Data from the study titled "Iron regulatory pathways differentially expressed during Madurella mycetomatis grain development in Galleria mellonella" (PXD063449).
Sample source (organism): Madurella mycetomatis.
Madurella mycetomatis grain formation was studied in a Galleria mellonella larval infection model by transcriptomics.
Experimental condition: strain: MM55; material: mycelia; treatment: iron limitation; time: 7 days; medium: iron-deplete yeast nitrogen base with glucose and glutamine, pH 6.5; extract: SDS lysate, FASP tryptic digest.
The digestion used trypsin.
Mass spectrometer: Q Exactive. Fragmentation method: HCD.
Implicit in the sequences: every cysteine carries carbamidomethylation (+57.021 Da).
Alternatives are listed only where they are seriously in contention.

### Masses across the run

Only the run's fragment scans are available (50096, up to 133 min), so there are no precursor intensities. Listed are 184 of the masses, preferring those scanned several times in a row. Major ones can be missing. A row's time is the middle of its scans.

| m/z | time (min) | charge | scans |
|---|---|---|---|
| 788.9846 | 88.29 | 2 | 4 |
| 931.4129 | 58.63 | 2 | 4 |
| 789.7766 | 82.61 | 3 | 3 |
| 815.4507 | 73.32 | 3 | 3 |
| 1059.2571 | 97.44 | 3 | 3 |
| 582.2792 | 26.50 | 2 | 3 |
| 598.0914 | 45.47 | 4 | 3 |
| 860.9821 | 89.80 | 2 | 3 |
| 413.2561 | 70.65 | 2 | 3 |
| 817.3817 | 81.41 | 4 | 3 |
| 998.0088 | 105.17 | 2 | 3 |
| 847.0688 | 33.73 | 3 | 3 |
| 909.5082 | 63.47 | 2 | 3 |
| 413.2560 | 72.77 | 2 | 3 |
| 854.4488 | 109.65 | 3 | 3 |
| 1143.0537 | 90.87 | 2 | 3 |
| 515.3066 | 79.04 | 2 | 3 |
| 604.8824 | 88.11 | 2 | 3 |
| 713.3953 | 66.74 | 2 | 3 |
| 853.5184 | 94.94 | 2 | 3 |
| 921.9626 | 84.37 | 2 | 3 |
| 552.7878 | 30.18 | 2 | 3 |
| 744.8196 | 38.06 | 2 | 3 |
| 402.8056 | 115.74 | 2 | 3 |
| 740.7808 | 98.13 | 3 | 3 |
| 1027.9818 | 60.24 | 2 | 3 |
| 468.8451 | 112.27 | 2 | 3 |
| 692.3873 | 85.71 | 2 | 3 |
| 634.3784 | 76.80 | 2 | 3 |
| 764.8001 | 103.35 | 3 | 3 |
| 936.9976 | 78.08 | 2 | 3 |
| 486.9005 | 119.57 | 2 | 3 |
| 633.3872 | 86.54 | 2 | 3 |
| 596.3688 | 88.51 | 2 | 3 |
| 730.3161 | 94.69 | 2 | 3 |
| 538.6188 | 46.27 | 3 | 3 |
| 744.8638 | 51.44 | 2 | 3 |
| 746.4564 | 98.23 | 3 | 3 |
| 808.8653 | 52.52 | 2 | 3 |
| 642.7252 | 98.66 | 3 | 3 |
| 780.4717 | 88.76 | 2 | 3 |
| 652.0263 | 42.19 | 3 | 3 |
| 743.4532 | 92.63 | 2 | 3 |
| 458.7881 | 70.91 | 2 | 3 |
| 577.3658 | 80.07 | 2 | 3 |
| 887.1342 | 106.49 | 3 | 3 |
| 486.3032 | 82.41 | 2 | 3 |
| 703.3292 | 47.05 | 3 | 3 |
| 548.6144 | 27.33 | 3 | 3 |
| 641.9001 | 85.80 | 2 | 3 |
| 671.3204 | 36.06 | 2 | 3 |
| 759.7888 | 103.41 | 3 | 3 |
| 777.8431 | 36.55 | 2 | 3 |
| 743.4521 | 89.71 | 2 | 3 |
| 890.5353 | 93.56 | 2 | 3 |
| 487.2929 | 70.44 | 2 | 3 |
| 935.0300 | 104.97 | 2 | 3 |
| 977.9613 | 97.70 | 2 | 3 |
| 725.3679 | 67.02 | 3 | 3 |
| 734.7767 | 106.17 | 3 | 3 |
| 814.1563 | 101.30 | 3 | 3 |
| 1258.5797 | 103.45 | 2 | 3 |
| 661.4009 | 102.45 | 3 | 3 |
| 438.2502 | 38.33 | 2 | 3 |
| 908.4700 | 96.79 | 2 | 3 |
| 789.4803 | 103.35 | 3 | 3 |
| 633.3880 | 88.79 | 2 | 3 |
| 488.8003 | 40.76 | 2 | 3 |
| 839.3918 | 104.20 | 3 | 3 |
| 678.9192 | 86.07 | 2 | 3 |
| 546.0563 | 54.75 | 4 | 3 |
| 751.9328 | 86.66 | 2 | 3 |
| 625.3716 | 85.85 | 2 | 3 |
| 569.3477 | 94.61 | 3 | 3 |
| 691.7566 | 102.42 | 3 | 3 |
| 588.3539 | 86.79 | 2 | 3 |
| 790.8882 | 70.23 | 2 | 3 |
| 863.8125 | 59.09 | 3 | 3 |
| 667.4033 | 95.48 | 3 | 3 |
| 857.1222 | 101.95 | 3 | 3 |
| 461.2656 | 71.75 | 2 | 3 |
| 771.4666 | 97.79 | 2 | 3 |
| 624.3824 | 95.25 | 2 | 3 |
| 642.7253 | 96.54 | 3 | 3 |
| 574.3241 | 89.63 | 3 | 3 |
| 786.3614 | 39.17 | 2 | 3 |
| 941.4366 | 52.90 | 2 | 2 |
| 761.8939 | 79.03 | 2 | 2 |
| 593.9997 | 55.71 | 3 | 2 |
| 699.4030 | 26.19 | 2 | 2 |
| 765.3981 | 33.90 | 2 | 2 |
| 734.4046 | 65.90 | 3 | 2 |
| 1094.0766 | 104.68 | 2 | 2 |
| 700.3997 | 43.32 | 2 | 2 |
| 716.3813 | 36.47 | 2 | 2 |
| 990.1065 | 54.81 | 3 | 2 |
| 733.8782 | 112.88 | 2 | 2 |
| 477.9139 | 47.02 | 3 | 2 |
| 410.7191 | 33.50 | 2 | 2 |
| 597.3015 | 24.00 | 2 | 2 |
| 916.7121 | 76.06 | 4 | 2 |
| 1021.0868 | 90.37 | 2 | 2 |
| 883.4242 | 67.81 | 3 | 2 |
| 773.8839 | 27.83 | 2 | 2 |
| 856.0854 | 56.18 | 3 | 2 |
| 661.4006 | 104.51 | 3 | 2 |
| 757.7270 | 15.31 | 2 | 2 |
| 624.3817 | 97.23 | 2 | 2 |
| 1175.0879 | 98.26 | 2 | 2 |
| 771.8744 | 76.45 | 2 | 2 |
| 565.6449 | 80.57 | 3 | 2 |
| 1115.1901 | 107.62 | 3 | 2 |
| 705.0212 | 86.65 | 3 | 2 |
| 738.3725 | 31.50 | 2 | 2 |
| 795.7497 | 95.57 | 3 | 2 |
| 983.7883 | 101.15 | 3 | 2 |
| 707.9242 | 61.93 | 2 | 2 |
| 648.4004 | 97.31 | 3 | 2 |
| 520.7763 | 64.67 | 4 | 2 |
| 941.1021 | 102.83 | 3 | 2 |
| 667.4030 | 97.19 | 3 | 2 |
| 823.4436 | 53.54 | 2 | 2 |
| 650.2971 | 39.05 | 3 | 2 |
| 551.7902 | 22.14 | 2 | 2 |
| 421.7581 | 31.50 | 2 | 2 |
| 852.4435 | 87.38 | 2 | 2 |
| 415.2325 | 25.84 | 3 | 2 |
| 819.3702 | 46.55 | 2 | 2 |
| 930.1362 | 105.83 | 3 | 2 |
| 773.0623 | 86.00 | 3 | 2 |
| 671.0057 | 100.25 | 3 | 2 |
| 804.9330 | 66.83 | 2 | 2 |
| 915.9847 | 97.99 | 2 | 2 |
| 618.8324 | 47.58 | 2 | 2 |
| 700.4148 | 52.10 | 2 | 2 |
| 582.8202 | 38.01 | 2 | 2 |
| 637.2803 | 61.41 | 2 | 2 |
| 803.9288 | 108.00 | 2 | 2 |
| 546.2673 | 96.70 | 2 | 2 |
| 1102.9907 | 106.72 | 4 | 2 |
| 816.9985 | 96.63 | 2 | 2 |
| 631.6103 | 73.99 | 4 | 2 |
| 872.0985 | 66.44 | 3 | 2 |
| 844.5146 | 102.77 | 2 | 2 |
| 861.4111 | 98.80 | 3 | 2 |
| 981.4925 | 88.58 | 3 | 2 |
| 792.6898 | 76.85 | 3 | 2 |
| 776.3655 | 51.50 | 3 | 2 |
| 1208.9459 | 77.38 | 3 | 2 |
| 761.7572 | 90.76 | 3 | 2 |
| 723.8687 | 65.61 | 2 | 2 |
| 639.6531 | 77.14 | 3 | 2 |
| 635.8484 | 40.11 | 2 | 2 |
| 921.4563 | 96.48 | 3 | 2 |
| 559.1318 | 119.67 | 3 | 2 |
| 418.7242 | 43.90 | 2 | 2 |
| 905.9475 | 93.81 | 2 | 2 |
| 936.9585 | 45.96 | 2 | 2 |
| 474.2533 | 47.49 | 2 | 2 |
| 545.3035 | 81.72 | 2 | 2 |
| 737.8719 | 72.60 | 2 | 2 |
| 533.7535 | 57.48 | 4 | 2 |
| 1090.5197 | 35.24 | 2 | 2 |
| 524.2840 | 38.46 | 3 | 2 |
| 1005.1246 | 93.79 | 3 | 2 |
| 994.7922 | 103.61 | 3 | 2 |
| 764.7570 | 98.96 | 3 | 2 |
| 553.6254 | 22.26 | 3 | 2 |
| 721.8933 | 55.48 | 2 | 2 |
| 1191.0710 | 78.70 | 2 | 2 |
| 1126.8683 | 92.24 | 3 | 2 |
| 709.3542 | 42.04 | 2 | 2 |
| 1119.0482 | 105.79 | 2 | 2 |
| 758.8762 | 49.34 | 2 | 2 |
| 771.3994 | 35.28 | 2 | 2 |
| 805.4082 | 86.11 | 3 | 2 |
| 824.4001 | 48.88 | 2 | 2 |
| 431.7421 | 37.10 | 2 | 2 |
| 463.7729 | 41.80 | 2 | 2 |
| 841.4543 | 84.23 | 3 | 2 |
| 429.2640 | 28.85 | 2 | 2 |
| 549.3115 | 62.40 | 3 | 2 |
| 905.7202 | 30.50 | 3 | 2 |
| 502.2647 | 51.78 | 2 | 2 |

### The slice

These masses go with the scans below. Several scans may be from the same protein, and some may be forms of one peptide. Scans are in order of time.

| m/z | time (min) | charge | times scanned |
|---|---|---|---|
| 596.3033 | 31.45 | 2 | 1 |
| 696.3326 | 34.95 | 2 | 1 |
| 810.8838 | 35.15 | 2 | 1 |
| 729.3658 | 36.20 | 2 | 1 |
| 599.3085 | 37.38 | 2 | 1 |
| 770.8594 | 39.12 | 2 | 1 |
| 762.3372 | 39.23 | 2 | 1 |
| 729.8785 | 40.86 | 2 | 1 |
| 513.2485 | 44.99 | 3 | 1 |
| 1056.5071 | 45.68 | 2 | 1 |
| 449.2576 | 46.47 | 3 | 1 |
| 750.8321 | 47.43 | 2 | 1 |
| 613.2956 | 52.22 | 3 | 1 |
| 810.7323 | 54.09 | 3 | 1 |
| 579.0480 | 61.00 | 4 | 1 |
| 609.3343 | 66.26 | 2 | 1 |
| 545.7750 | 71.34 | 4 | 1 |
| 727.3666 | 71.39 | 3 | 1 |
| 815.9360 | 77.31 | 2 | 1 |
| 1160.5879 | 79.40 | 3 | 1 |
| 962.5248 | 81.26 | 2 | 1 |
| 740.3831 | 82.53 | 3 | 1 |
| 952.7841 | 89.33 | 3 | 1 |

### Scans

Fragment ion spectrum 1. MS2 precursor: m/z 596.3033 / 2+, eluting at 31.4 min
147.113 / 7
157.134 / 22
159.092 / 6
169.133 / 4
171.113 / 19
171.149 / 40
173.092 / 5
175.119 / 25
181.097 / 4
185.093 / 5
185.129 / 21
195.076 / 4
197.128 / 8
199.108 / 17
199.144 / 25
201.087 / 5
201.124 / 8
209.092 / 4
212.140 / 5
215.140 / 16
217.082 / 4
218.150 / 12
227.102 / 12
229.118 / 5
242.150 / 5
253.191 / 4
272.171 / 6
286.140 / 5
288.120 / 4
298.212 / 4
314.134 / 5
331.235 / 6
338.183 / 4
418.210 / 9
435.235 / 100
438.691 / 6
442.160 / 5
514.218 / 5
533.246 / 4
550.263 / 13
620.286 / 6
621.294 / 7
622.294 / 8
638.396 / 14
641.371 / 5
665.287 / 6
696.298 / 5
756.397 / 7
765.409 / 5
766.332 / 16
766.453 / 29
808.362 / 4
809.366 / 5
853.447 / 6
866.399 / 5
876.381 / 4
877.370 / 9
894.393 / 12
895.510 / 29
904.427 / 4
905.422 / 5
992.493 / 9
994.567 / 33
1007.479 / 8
Assigned peaks:
y1 +R: 175.119
y2 +Y: 338.183
y3 +P: 435.235
y4 +D: 550.263
y5 +D: 665.287
y6 +T: 766.332
y7 +Q: 894.393
y8 +I: 1007.479
b2 +AL: 185.129
b3 +I: 298.212
y3-NH3: 418.210
y7-H2O: 876.381
y7-NH3: 877.370
y7-H2O++: 438.691
a2: 157.134
Top candidate: ALIQTDDPYR (99%)
Protein: V-type proton ATPase subunit H (MMYC01_203017, A0A175W7I3)

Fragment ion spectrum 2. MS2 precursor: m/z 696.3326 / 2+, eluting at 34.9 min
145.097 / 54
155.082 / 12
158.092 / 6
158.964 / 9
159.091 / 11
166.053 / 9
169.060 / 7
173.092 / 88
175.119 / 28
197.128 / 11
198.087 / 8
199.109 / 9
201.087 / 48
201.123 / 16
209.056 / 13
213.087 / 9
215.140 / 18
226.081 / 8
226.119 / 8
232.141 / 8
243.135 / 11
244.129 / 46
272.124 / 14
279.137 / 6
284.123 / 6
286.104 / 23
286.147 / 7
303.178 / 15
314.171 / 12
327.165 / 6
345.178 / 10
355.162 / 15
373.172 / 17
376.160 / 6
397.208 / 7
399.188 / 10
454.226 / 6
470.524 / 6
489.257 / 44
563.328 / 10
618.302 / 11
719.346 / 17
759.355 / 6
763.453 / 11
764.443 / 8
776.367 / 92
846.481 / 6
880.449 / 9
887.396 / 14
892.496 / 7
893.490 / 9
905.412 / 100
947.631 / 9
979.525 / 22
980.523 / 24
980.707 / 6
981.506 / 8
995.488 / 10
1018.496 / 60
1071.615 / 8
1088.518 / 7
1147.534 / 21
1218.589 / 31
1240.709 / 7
Assigned peaks:
y1 +R: 175.119
y2 +G: 232.141
y3 +A: 303.178
y4 +W: 489.257
y5 +E: 618.302
y6 +T: 719.346
y7 +G: 776.367
y8 +E: 905.412
y9 +L: 1018.496
y10 +E: 1147.534
b2 +TA: 173.092
b3 +A: 244.129
b4 +E: 373.172
y1-NH3: 158.092
y8-H2O: 887.396
b2-H2O: 155.082
b3-H2O: 226.119
b4-H2O: 355.162
a2: 145.097
a4: 345.178
int AE: 201.087
int EL-CO: 215.140
int EL: 243.135
int AAE: 272.124
int AEL: 314.171
Imm-W: 159.091
Top candidate: TAAELEGTEWAGR isolated at M+1 (99%)
Protein: Serine racemase (MMYC01_202958, A0A175WDF8)

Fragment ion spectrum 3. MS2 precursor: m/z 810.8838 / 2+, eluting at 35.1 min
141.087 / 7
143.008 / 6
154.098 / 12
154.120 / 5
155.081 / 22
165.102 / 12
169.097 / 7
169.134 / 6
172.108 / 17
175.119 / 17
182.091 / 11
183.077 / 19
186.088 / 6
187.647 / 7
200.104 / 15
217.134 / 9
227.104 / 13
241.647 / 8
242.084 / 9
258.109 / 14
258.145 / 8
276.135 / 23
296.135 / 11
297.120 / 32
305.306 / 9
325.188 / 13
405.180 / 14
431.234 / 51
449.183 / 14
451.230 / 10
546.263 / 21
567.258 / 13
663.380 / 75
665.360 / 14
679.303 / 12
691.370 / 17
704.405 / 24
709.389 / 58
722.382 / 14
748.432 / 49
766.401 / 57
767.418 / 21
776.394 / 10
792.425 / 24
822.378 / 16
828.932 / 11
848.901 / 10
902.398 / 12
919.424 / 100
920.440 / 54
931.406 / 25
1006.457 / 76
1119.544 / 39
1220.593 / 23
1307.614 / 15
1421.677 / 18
Assigned peaks:
y1 +R: 175.119
y4 +AQG: 431.234
y5 +D: 546.263
y7 +FE: 822.378
y8 +P: 919.424
y9 +S: 1006.457
y10 +L: 1119.544
y11 +T: 1220.593
y12 +S: 1307.614
y13 +N: 1421.677
b2 +QA: 200.104
y8-NH3: 902.398
b2-H2O: 182.091
b2-NH3: 183.077
b3-H2O: 296.135
b3-NH3: 297.120
a2: 172.108
int AN: 186.088
Top candidate: QANSTLSPFEDAQGR (99%)
Protein: E3 ubiquitin-protein ligase (MMYC01_201481, A0A175VV08)

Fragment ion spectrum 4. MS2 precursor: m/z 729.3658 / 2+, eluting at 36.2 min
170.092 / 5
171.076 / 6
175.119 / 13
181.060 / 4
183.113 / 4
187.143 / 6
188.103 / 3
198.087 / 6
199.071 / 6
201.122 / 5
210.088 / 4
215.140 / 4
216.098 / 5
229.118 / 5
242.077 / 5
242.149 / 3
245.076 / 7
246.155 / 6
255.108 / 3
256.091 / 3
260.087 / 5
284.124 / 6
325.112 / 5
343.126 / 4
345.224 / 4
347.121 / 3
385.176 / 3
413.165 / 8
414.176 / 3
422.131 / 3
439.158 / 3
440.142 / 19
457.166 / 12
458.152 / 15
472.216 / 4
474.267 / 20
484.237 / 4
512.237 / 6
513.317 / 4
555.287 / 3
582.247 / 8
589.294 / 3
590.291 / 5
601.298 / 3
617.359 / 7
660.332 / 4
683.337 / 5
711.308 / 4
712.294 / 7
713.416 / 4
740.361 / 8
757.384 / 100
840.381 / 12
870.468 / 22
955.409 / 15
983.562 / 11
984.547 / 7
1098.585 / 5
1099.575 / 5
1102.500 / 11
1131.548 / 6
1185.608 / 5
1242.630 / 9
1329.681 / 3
Assigned peaks:
y1 +R: 175.119
y2 +A: 246.155
y3 +V: 345.224
y4 +E: 474.267
y5 +D: 589.294
y6 +A: 660.332
y7 +P: 757.384
y8 +L: 870.468
y9 +L: 983.562
y10 +D: 1098.585
y11 +S: 1185.608
y12 +G: 1242.630
b2 +QS: 216.098
y7-NH3: 740.361
b2-H2O: 198.087
b2-NH3: 199.071
b3-H2O: 255.108
b3-NH3: 256.091
b4-NH3: 343.126
b5-H2O: 457.166
b5-NH3: 458.152
b7-H2O: 683.337
a2: 188.103
int DL-CO: 201.122
int DL: 229.118
int GSD-H2O: 242.077
int DE: 245.076
int GSD: 260.087
int PAD: 284.124
int SGSD: 347.121
int PADE: 413.165
int PADEV: 512.237
Top candidate: QSGSDLLPADEVAR (99%)
Protein: Asparagine--tRNA ligase, mitochondrial (MMYC01_203831, A0A175WCS3)

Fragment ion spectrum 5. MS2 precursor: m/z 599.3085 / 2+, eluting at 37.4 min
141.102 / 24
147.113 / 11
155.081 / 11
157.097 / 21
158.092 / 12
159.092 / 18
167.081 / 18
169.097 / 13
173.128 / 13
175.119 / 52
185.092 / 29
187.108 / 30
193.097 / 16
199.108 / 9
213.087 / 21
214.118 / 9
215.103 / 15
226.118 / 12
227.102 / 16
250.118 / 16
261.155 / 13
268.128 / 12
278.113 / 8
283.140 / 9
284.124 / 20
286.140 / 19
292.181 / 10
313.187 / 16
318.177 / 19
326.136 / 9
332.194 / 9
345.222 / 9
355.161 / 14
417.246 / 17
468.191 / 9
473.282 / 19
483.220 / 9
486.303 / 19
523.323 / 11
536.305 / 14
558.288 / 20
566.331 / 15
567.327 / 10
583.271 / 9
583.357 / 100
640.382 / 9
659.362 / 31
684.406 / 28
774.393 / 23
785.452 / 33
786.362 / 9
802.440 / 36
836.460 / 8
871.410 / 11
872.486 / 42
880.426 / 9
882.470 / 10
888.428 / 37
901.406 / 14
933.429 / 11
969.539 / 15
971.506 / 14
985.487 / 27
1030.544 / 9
Assigned peaks:
y1 +R: 175.119
y4 +PLT: 486.303
y5 +P: 583.357
y5++: 292.181
y6 +T: 684.406
y7 +T: 785.452
y8 +S: 872.486
y9 +P: 969.539
b3 +(ac)-ADP: 326.136
y1-NH3: 158.092
y5-NH3: 566.331
int PST-H2O: 268.128
int PST: 286.140
Top candidate: (ac)-ADPSTTPPLTR (99%)
Protein: Serine racemase (MMYC01_202958, A0A175WDF8)

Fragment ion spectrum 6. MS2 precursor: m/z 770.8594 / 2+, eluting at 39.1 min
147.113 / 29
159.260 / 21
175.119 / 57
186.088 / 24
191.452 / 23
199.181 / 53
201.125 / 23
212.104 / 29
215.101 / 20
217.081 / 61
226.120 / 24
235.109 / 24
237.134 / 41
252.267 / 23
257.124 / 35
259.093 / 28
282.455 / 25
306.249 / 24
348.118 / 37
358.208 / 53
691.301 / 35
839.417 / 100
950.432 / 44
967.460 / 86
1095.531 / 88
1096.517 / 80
Assigned peaks:
y1 +R: 175.119
y7: 839.417
y8 +Q: 967.460
y10 +GA: 1095.531
b2 +TD: 217.081
y8-NH3: 950.432
int QG: 186.088
int SI: 201.125
int GAQ: 257.124
Top candidate: TDTGAGAQGSIEFMR (85%)
Protein: CENP-V/GFA domain-containing protein (MMYC01_203949, A0A175WBB7)

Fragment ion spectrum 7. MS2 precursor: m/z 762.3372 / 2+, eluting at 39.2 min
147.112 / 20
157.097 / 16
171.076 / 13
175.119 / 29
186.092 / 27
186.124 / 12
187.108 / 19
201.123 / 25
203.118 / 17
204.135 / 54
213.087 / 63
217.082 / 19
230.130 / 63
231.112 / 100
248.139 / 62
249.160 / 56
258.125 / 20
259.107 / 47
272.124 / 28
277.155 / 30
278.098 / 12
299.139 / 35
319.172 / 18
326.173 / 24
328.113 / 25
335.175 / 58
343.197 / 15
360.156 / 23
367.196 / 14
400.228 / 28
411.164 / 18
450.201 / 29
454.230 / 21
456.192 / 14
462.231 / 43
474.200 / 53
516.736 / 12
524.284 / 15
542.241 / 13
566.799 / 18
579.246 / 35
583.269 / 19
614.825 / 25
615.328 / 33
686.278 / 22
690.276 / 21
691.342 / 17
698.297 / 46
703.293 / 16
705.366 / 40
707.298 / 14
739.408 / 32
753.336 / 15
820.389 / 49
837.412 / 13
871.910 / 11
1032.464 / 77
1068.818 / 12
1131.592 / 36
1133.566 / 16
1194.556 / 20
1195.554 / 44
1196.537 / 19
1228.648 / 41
Assigned peaks:
y1 +K: 147.112
y2 +G: 204.135
y3 +M: 335.175
y4 +D: 450.201
y5 +E: 579.246
y6 +Q: 707.298
y7 +L: 820.389
y9 +PD: 1032.464
y9++: 516.736
y12++ +FTD: 698.297
y2-H2O: 186.124
y2-NH3: 187.108
y6-NH3: 690.276
b2-H2O: 258.125
b2-NH3: 259.107
b3-NH3: 360.156
b4-H2O: 474.200
b6-H2O: 686.278
a2: 248.139
precursor-H2O++: 753.336
int PDL: 326.173
int DPD: 328.113
int PDLQ: 454.230
int PDLQE: 583.269
Top candidate: QFTDPDLQEDMGK (99%)
Protein: V-type proton ATPase subunit H (MMYC01_203017, A0A175W7I3)

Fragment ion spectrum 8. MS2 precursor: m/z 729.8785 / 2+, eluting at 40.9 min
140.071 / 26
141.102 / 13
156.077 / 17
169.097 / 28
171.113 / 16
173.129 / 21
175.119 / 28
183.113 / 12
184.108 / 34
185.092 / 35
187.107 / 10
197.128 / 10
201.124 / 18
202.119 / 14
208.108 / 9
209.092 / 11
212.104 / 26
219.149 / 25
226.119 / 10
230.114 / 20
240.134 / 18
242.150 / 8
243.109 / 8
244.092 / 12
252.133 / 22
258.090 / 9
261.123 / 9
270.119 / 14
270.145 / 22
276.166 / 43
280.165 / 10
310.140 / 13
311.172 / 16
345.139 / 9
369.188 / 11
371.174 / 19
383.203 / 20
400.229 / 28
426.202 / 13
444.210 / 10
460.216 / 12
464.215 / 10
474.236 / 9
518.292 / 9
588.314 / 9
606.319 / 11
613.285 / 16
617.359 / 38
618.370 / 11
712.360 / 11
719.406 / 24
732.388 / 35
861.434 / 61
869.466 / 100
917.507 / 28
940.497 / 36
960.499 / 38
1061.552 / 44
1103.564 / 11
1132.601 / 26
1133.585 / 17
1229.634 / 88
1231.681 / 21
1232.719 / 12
Assigned peaks:
y1 +R: 175.119
y2 +T: 276.166
y4 +IE: 518.292
y5 +V: 617.359
y6 +D: 732.388
y7 +E: 861.434
y8 +V: 960.499
y9 +T: 1061.552
y11 +PA: 1229.634
b2 +QT: 230.114
y11-H2O++: 606.319
b2-H2O: 212.104
b3-NH3: 310.140
a2: 202.119
int TPA-H2O: 252.133
int TPA: 270.145
int PATVED: 613.285
Top candidate: QTPATVEDVIETR (99%)
Protein: GTP-binding protein 1 (MMYC01_201060, A0A175WFT2)

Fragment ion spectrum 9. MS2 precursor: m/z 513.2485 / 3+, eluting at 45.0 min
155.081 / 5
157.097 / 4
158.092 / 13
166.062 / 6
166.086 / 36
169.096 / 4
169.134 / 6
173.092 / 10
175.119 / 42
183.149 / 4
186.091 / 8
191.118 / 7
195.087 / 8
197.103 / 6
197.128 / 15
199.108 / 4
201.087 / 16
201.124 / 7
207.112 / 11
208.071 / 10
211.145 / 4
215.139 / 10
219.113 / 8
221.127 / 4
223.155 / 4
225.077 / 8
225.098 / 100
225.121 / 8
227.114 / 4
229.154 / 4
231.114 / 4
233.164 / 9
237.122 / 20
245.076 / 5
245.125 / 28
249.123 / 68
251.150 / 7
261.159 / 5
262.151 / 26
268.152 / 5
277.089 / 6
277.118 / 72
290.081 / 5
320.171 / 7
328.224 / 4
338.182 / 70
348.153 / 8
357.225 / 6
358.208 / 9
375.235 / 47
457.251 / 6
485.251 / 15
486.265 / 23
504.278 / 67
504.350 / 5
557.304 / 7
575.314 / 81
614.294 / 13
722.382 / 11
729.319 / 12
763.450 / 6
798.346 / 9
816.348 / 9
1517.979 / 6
Assigned peaks:
y1 +R: 175.119
y2 +S: 262.151
y3 +I: 375.235
y4 +E: 504.278
y5 +A: 575.314
y6 +F: 722.382
b2 +SH: 225.098
b3 +I: 338.182
b4 +F: 485.251
b5 +E: 614.294
b6 +D: 729.319
b7 +S: 816.348
y1-NH3: 158.092
y2-NH3: 245.125
y3-H2O: 357.225
y3-NH3: 358.208
y4-H2O: 486.265
y5-H2O: 557.304
b3-H2O: 320.171
b7-H2O: 798.346
a2: 197.103
int AE-CO: 173.092
int FA-CO: 191.118
int AE: 201.087
int IS: 201.124
int FA: 219.113
int HI-CO: 223.155
int IF-CO: 233.164
int ED: 245.076
int FE-CO: 249.123
int HI: 251.150
int IF: 261.159
int FE: 277.118
int FAE: 348.153
Top candidate: SHIFEDSFAEISR (99%)
Protein: E3 ubiquitin-protein ligase (MMYC01_201481, A0A175VV08)

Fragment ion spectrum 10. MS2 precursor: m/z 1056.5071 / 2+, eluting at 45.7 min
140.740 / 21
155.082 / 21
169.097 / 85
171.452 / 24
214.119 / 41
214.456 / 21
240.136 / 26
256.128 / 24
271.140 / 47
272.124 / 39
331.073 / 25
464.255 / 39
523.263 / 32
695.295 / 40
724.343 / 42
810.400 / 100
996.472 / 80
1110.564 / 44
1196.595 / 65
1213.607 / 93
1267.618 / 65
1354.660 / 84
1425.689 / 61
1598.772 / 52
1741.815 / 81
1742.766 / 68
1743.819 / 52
Assigned peaks:
y4: 464.255
y8: 810.400
y9 +W: 996.472
y11 +SL: 1196.595
y12 +A: 1267.618
y13 +S: 1354.660
y14 +A: 1425.689
y18: 1741.815
b3 +AAA: 214.119
b4 +G: 271.140
Top candidate: AAAGVGSGDASASLWSSATSTTR isolated at M+1 (90%)
Protein: V-type proton ATPase subunit H (MMYC01_203017, A0A175W7I3)

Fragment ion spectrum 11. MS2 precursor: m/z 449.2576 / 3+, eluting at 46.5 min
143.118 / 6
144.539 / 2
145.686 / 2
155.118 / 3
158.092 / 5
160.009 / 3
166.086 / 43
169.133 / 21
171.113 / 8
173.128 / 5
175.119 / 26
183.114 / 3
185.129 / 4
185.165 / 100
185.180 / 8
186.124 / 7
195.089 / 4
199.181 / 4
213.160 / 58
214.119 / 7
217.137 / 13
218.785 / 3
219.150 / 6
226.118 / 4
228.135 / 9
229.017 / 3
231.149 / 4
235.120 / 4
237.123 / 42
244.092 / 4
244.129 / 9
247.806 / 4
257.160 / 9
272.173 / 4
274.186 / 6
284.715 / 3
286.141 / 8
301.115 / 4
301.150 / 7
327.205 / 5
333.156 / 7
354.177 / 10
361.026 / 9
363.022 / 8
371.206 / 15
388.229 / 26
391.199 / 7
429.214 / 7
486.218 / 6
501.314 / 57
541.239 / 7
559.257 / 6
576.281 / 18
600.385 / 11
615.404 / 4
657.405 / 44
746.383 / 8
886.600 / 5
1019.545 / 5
Assigned peaks:
y1 +R: 175.119
y2 +V: 274.186
y3 +N: 388.229
y4 +I: 501.314
y5 +V: 600.385
y6 +G: 657.405
b2 +KD: 244.129
b4 +QG: 429.214
b5 +F: 576.281
b7 +LG: 746.383
y1-NH3: 158.092
y2-NH3: 257.160
y3-NH3: 371.206
b2-H2O: 226.118
b3-H2O: 354.177
b5-NH3: 559.257
int DQG: 301.115
int VIN: 327.205
int QGF: 333.156
Top candidate: KDQGFLGVINVR (99%)
Protein: E3 ubiquitin-protein ligase (MMYC01_201481, A0A175VV08)

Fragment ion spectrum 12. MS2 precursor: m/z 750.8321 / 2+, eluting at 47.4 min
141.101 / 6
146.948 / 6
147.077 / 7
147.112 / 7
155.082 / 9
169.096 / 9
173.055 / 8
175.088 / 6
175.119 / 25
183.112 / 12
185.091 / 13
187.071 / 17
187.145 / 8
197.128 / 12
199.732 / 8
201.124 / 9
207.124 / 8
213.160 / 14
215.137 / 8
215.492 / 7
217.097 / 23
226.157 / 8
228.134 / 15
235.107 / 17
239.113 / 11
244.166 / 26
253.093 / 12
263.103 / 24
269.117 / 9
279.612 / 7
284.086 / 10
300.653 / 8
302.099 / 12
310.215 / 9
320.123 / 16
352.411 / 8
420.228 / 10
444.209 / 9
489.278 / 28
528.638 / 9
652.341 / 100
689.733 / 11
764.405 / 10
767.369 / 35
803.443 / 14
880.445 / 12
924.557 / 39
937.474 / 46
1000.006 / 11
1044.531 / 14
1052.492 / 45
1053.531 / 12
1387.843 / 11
Assigned peaks:
y1 +R: 175.119
y5: 489.278
y6 +Y: 652.341
y7 +D: 767.369
y8 +L: 880.445
y9 +G: 937.474
y10 +D: 1052.492
b2 +FD: 263.103
b3 +G: 320.123
a2: 235.107
int DG: 173.055
int LS-H2O: 183.112
int GE: 187.071
int LS: 201.124
int GGL: 228.134
int DGE-H2O: 284.086
int DGE: 302.099
Top candidate: FDGEDGLDYGGLSR (99%)
Protein: E3 ubiquitin-protein ligase (MMYC01_201481, A0A175VV08)

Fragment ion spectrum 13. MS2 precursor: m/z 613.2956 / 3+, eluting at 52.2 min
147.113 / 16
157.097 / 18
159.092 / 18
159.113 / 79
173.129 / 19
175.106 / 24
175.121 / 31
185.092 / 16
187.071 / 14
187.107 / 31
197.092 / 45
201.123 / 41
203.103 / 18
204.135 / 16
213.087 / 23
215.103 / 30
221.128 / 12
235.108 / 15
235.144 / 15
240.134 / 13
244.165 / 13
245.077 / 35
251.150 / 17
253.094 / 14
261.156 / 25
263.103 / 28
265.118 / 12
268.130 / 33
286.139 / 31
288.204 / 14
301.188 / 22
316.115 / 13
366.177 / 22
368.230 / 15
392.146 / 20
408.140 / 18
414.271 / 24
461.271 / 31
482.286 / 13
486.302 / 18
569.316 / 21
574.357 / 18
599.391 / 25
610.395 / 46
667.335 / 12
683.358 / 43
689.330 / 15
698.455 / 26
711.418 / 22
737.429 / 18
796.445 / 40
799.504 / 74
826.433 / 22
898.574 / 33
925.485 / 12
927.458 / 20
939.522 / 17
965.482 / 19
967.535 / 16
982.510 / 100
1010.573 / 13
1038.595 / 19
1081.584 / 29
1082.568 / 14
Assigned peaks:
y1 +R: 175.121
y2 +L: 288.204
y4 +GH: 482.286
y5 +S: 569.316
y6 +N: 683.358
y7 +L: 796.445
y8 +E: 925.485
y9 +G: 982.510
y10 +V: 1081.584
b2 +TT: 203.103
y9-NH3: 965.482
b2-H2O: 185.092
a2: 175.106
int VGE-H2O: 268.130
int VGE: 286.139
int FDE: 392.146
int DEY: 408.140
Top candidate: TTFDEYVGELNSGHLR (99%)
Protein: V-type proton ATPase subunit H (MMYC01_203017, A0A175W7I3)

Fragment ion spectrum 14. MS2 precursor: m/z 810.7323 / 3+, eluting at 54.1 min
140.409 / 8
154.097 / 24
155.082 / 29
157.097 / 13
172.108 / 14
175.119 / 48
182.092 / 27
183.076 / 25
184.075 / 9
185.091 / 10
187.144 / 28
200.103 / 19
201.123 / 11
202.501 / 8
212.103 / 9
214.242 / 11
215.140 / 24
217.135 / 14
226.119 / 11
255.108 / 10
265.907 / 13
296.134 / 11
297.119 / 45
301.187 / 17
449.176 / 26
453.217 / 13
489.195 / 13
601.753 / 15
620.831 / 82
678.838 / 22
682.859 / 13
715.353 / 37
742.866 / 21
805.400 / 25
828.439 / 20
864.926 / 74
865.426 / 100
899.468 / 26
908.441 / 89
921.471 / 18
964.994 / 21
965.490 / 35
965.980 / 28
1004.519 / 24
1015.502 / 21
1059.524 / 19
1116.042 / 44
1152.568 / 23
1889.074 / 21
Assigned peaks:
y1 +R: 175.119
y6: 715.353
y7 +L: 828.439
y11++: 620.831
y13++ +ED: 742.866
y15++ +PF: 864.926
y16++ +S: 908.441
y18++ +TL: 1015.502
y20++ +NS: 1116.042
b2 +QA: 200.103
b2-H2O: 182.092
b2-NH3: 183.076
b3-H2O: 296.134
b3-NH3: 297.119
a2: 172.108
int SP-CO: 157.097
int SP: 185.091
int TL-CO: 187.144
int LS: 201.123
int TL: 215.140
int PAG: 226.119
int PFED: 489.195
y15++ M+1: 865.426
Top candidate: QANSTLSPFEDAQGRLPAGWER (90%)
Protein: E3 ubiquitin-protein ligase (MMYC01_201481, A0A175VV08)

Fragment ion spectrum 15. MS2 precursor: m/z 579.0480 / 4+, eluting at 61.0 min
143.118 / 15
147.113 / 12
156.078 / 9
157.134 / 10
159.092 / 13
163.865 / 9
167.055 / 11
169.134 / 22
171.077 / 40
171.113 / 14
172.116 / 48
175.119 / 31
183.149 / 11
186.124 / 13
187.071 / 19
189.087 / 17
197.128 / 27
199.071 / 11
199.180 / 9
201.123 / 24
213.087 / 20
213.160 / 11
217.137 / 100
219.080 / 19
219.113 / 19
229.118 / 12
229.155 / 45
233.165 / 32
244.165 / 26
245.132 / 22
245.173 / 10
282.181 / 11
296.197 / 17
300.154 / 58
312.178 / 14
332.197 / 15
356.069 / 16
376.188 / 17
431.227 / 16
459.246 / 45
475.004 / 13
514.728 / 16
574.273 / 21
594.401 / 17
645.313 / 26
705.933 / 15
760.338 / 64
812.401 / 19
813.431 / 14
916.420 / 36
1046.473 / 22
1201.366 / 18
Assigned peaks:
y1 +R: 175.119
y2 +H: 312.178
y3 +F: 459.246
y4 +D: 574.273
y5 +A: 645.313
y6 +D: 760.338
y8 +GV: 916.420
b2 +MI: 245.132
y9-NH3++: 514.728
a2: 217.137
int PVV: 296.197
int LAD: 300.154
Top candidate: MILGKPVVLADMEGVDADFHR (90%)
Protein: E3 ubiquitin-protein ligase (MMYC01_201481, A0A175VV08)

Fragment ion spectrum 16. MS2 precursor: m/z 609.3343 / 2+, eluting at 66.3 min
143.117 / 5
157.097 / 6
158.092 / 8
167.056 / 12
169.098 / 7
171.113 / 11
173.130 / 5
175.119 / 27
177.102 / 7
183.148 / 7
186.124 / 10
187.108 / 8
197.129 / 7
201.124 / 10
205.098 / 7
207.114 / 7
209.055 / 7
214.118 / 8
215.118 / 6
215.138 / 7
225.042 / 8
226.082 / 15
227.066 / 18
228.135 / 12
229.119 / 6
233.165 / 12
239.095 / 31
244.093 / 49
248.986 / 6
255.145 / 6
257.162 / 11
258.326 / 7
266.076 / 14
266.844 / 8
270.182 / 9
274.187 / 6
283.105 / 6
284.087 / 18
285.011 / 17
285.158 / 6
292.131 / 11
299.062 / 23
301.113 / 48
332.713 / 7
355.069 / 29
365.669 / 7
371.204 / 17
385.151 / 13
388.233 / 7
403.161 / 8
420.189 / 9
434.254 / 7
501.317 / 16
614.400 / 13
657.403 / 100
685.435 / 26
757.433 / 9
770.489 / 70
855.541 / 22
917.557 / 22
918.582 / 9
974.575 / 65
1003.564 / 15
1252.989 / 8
Compared with scan 11, the neutral mass is about 128.10 Da lighter. Recurring here: scan 11's y1, y2, y3, y4 and y6. Shifted by that mass: scan 11's b4 to 301.113 (b3 here).
Assigned peaks:
y1 +R: 175.119
y2 +V: 274.187
y3 +N: 388.233
y4 +I: 501.317
y6 +GV: 657.403
y7 +L: 770.489
y8 +F: 917.557
y9 +G: 974.575
b2 +DQ: 244.093
b3 +G: 301.113
y1-NH3: 158.092
y2-NH3: 257.162
y3-NH3: 371.204
b2-H2O: 226.082
b2-NH3: 227.066
b3-H2O: 283.105
b3-NH3: 284.087
int LG-CO: 143.117
int GV: 157.097
int LG: 171.113
int GF-CO: 177.102
int NV-CO: 186.124
int GF: 205.098
int NV: 214.118
int IN: 228.135
int LGV: 270.182
Top candidate: DQGFLGVINVR (99%)
Protein: E3 ubiquitin-protein ligase (MMYC01_201481, A0A175VV08)

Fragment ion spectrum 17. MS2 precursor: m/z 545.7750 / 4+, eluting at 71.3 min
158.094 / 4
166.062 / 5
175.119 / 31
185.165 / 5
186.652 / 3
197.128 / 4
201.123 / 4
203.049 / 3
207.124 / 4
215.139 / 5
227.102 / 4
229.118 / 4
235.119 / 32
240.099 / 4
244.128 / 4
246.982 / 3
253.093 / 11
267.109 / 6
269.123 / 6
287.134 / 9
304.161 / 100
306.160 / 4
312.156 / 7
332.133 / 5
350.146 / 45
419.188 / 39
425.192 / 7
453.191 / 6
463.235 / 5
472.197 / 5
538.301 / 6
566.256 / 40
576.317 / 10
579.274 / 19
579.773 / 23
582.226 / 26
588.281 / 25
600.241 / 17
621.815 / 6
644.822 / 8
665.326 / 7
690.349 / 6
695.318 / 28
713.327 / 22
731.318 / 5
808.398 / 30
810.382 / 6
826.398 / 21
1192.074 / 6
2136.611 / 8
Assigned peaks:
y1 +R: 175.119
y2 +E: 304.161
y3 +D: 419.188
y4 +F: 566.256
y5 +V: 665.326
b5: 600.241
b6 +L: 713.327
b10++: 588.281
b11++ +L: 644.822
y1-NH3: 158.094
y2-NH3: 287.134
b4-H2O: 453.191
b5-H2O: 582.226
b6-H2O: 695.318
b7-H2O: 808.398
b10-H2O++: 579.274
int DL-CO: 201.123
int PH-CO: 207.124
int DL: 229.118
int PH: 235.119
int HD: 253.093
int HE: 267.109
int PHD: 350.146
int PHDLI: 576.317
b10-H2O++ M+1: 579.773
Top candidate: EGFHELIPHDLINVFDER (99%)
Protein: E3 ubiquitin-protein ligase (MMYC01_201481, A0A175VV08)

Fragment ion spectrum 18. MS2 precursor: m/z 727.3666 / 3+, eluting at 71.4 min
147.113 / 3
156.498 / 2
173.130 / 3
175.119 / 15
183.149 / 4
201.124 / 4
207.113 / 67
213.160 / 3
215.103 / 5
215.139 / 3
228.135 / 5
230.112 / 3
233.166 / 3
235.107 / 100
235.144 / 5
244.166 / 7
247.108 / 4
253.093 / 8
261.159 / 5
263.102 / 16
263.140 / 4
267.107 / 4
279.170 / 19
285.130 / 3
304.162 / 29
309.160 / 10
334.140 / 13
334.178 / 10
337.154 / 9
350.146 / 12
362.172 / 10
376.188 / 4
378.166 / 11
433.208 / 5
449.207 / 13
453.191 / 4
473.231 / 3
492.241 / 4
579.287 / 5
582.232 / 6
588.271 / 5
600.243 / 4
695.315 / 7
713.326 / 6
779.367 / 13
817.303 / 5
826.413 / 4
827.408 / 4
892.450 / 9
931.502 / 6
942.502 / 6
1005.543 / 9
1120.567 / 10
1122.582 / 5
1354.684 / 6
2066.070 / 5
Same neutral mass as scan 17, at another charge and at about the same time. The peaks in common include that scan's b5, b6, b10++, y1 and y2.
Assigned peaks:
y1 +R: 175.119
y2 +E: 304.162
y6: 779.367
y7 +I: 892.450
y8 +L: 1005.543
y9 +D: 1120.567
y11 +PH: 1354.684
b3 +EGF: 334.140
b5 +HE: 600.243
b6 +L: 713.326
b7 +I: 826.413
b10++ +PHD: 588.271
b4-H2O: 453.191
b5-H2O: 582.232
b6-H2O: 695.315
int PHD: 350.146
int VFD: 362.172
Top candidate: EGFHELIPHDLINVFDER (99%)
Protein: E3 ubiquitin-protein ligase (MMYC01_201481, A0A175VV08)

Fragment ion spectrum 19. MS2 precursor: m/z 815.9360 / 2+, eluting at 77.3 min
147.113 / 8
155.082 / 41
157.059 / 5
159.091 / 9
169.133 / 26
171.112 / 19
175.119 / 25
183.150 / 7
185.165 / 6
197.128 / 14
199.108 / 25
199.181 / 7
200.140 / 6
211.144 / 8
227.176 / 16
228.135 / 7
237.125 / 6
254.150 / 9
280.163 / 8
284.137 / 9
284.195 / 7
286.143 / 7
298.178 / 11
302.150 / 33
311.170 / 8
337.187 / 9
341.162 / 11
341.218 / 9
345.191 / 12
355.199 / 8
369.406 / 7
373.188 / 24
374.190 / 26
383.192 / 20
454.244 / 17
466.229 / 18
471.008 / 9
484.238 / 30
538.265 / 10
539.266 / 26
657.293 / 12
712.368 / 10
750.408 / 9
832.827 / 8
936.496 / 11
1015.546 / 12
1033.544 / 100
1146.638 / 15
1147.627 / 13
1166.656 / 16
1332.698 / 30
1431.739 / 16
Assigned peaks:
y1 +R: 175.119
y6: 750.408
y7 +W: 936.496
y8 +P: 1033.544
y9 +I: 1146.638
y11 +GE: 1332.698
y12 +V: 1431.739
b2 +TP: 199.108
b3 +V: 298.178
b4 +G: 355.199
b5 +E: 484.238
y8-H2O: 1015.546
b3-H2O: 280.163
b4-H2O: 337.187
b5-H2O: 466.229
a2: 171.112
int PV-CO: 169.133
int IP-CO: 183.150
int PV: 197.128
int II-CO: 199.181
int IP: 211.144
int II: 227.176
int PVG: 254.150
int GII: 284.195
int PWG: 341.162
int PVGE: 383.192
int IPWG: 454.244
Imm-W: 159.091
Top candidate: TPVGEIPWGIIYER isolated at M+1 (99%)
Protein: Serine racemase (MMYC01_202958, A0A175WDF8)

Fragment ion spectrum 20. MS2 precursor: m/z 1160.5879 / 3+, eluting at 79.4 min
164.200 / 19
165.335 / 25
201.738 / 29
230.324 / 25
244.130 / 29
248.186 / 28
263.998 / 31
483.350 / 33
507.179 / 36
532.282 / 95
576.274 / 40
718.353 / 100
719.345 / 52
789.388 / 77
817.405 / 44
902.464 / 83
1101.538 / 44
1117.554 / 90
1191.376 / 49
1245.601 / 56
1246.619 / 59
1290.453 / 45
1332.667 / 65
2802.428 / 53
Assigned peaks:
y6: 532.282
y8 +AD: 718.353
y9 +A: 789.388
y10 +L: 902.464
y12 +SQ: 1117.554
y13 +Q: 1245.601
b6: 719.345
int TAA: 244.130
Top candidate: FVPPYDHPDIVLGQGTAALELQSQLAADTAAGGR isolated at M+1 (30%); FVPPYDHPDIVLGQ(deam)GTAALELQSQLAADTAAGGR (20%); FVPPYDHPDIVLGQGTAALELQ(deam)SQLAADTAAGGR (10%)
Protein: Serine racemase (MMYC01_202958, A0A175WDF8), if the peptide is right

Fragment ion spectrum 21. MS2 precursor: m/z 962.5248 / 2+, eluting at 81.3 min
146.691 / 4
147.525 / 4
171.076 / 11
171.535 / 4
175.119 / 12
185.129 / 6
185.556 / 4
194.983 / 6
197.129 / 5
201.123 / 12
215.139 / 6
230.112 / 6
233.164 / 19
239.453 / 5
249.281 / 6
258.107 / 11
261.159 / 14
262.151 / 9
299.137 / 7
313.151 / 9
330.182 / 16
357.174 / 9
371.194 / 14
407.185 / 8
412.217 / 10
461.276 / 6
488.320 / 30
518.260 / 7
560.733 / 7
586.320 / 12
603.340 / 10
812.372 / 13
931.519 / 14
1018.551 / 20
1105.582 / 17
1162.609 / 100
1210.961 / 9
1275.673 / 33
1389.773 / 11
Assigned peaks:
y1 +R: 175.119
y2 +S: 262.151
y4 +LL: 488.320
y5 +D: 603.340
y8 +TVQ: 931.519
y9 +S: 1018.551
y10 +S: 1105.582
y11 +G: 1162.609
b2 +FL: 261.159
y5-NH3: 586.320
b3-H2O: 330.182
b5-H2O: 518.260
a2: 233.164
int LS: 201.123
int QDL: 357.174
Top candidate: FLSTSLIGSSTVQDLLSR (99%)
Protein: Asparagine--tRNA ligase, mitochondrial (MMYC01_203831, A0A175WCS3)

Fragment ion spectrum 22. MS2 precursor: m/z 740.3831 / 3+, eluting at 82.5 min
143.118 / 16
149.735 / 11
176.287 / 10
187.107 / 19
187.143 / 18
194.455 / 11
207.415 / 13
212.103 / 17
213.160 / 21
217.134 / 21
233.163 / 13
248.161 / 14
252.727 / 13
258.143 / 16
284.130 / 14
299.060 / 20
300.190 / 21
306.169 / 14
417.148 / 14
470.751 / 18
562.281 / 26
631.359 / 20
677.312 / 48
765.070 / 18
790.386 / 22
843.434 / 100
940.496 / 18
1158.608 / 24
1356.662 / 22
Assigned peaks:
y2 +TK: 248.161
y5 +GEQ: 562.281
y6 +N(deam): 677.312
y7 +I: 790.386
b5: 631.359
b7 +PD: 843.434
b8 +P: 940.496
b8++: 470.751
b10 +FA: 1158.608
a2: 187.107
Top candidate: DVFRLPDPFAVATIN(deam)GEQTK (80%)
Protein: E3 ubiquitin-protein ligase (MMYC01_201481, A0A175VV08), if the peptide is right

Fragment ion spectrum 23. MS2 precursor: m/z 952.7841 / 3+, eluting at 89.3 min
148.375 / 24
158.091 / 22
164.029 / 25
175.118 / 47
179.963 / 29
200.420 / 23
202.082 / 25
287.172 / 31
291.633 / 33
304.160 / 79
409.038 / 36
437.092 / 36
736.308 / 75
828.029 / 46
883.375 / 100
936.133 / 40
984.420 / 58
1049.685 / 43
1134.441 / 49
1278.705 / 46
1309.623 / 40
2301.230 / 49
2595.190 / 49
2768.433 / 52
Assigned peaks:
y1 +R: 175.118
y2 +E: 304.160
y6: 736.308
y7 +F: 883.375
y8 +T: 984.420
y1-NH3: 158.091
int SGG: 202.082
Top candidate: SLQWTLDNDISGGILEQTFSTEDER isolated at M+2 (55%)
Protein: E3 ubiquitin-protein ligase (MMYC01_201481, A0A175VV08), if the peptide is right

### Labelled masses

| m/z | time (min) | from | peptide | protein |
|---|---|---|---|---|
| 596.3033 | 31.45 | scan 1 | ALIQTDDPYR | V-type proton ATPase subunit H (A0A175W7I3) |
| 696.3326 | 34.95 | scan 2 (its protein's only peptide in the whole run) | TAAELEGTEWAGR isolated at M+1 | Serine racemase (A0A175WDF8) (rests on one peptide) |
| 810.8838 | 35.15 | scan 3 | QANSTLSPFEDAQGR | E3 ubiquitin-protein ligase (A0A175VV08) |
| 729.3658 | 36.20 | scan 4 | QSGSDLLPADEVAR | Asparagine--tRNA ligase, mitochondrial (A0A175WCS3) |
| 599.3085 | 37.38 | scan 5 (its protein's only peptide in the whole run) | (ac)-ADPSTTPPLTR | Serine racemase (A0A175WDF8) (rests on one peptide) |
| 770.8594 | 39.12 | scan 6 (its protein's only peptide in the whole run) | TDTGAGAQGSIEFMR | CENP-V/GFA domain-containing protein (A0A175WBB7) (rests on one peptide) |
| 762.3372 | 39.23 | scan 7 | QFTDPDLQEDMGK | V-type proton ATPase subunit H (A0A175W7I3) |
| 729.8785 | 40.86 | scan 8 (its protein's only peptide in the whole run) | QTPATVEDVIETR | GTP-binding protein 1 (A0A175WFT2) (rests on one peptide) |
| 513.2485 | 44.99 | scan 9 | SHIFEDSFAEISR | E3 ubiquitin-protein ligase (A0A175VV08) |
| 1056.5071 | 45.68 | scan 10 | AAAGVGSGDASASLWSSATSTTR isolated at M+1 | V-type proton ATPase subunit H (A0A175W7I3) |
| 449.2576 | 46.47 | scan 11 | KDQGFLGVINVR | E3 ubiquitin-protein ligase (A0A175VV08) |
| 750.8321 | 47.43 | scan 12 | FDGEDGLDYGGLSR | E3 ubiquitin-protein ligase (A0A175VV08) |
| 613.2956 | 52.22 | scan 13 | TTFDEYVGELNSGHLR | V-type proton ATPase subunit H (A0A175W7I3) |
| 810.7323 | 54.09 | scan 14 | QANSTLSPFEDAQGRLPAGWER | E3 ubiquitin-protein ligase (A0A175VV08) |
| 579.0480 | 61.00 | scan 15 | MILGKPVVLADMEGVDADFHR | E3 ubiquitin-protein ligase (A0A175VV08) |
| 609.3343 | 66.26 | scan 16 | DQGFLGVINVR | E3 ubiquitin-protein ligase (A0A175VV08) |
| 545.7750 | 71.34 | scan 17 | EGFHELIPHDLINVFDER | E3 ubiquitin-protein ligase (A0A175VV08) |
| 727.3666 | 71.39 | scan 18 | EGFHELIPHDLINVFDER | E3 ubiquitin-protein ligase (A0A175VV08) |
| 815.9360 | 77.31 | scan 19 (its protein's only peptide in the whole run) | TPVGEIPWGIIYER isolated at M+1 | Serine racemase (A0A175WDF8) (rests on one peptide) |
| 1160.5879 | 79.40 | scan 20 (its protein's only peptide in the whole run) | FVPPYDHPDIVLGQGTAALELQSQLAADTAAGGR isolated at M+1 (only a guess) | Serine racemase (A0A175WDF8), if the peptide is right (rests on one peptide) |
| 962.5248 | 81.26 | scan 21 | FLSTSLIGSSTVQDLLSR | Asparagine--tRNA ligase, mitochondrial (A0A175WCS3) |
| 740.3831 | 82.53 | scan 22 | DVFRLPDPFAVATIN(deam)GEQTK (uncertain) | E3 ubiquitin-protein ligase (A0A175VV08), if the peptide is right |
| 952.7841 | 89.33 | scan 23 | SLQWTLDNDISGGILEQTFSTEDER isolated at M+2 (uncertain) | E3 ubiquitin-protein ligase (A0A175VV08), if the peptide is right |

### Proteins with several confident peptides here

- Scans 1, 7, 10 and 13: 4 peptides of V-type proton ATPase subunit H (MMYC01_203017, A0A175W7I3). These scans cover residues 106-115, 214-236, 334-346 and 359-374 of its 479 residues.
- Scans 2, 5 and 19: 3 peptides of Serine racemase (MMYC01_202958, A0A175WDF8). These scans cover residues 2-12, 46-58 and 279-292 of its 372 residues. Scan 20 may belong here too.
- Scans 3, 9, 11, 12, 14, 15, 16, 17 and 18: 8 peptides of E3 ubiquitin-protein ligase (MMYC01_201481, A0A175VV08). These scans cover residues 89-100, 244-265, 487-499, 513-526, 598-618 and 691-708 of its 835 residues. Scans 22 and 23 may belong here too.
- Scans 4 and 21: 2 peptides of Asparagine--tRNA ligase, mitochondrial (MMYC01_203831, A0A175WCS3). These scans cover residues 258-275 and 278-291 of its 475 residues.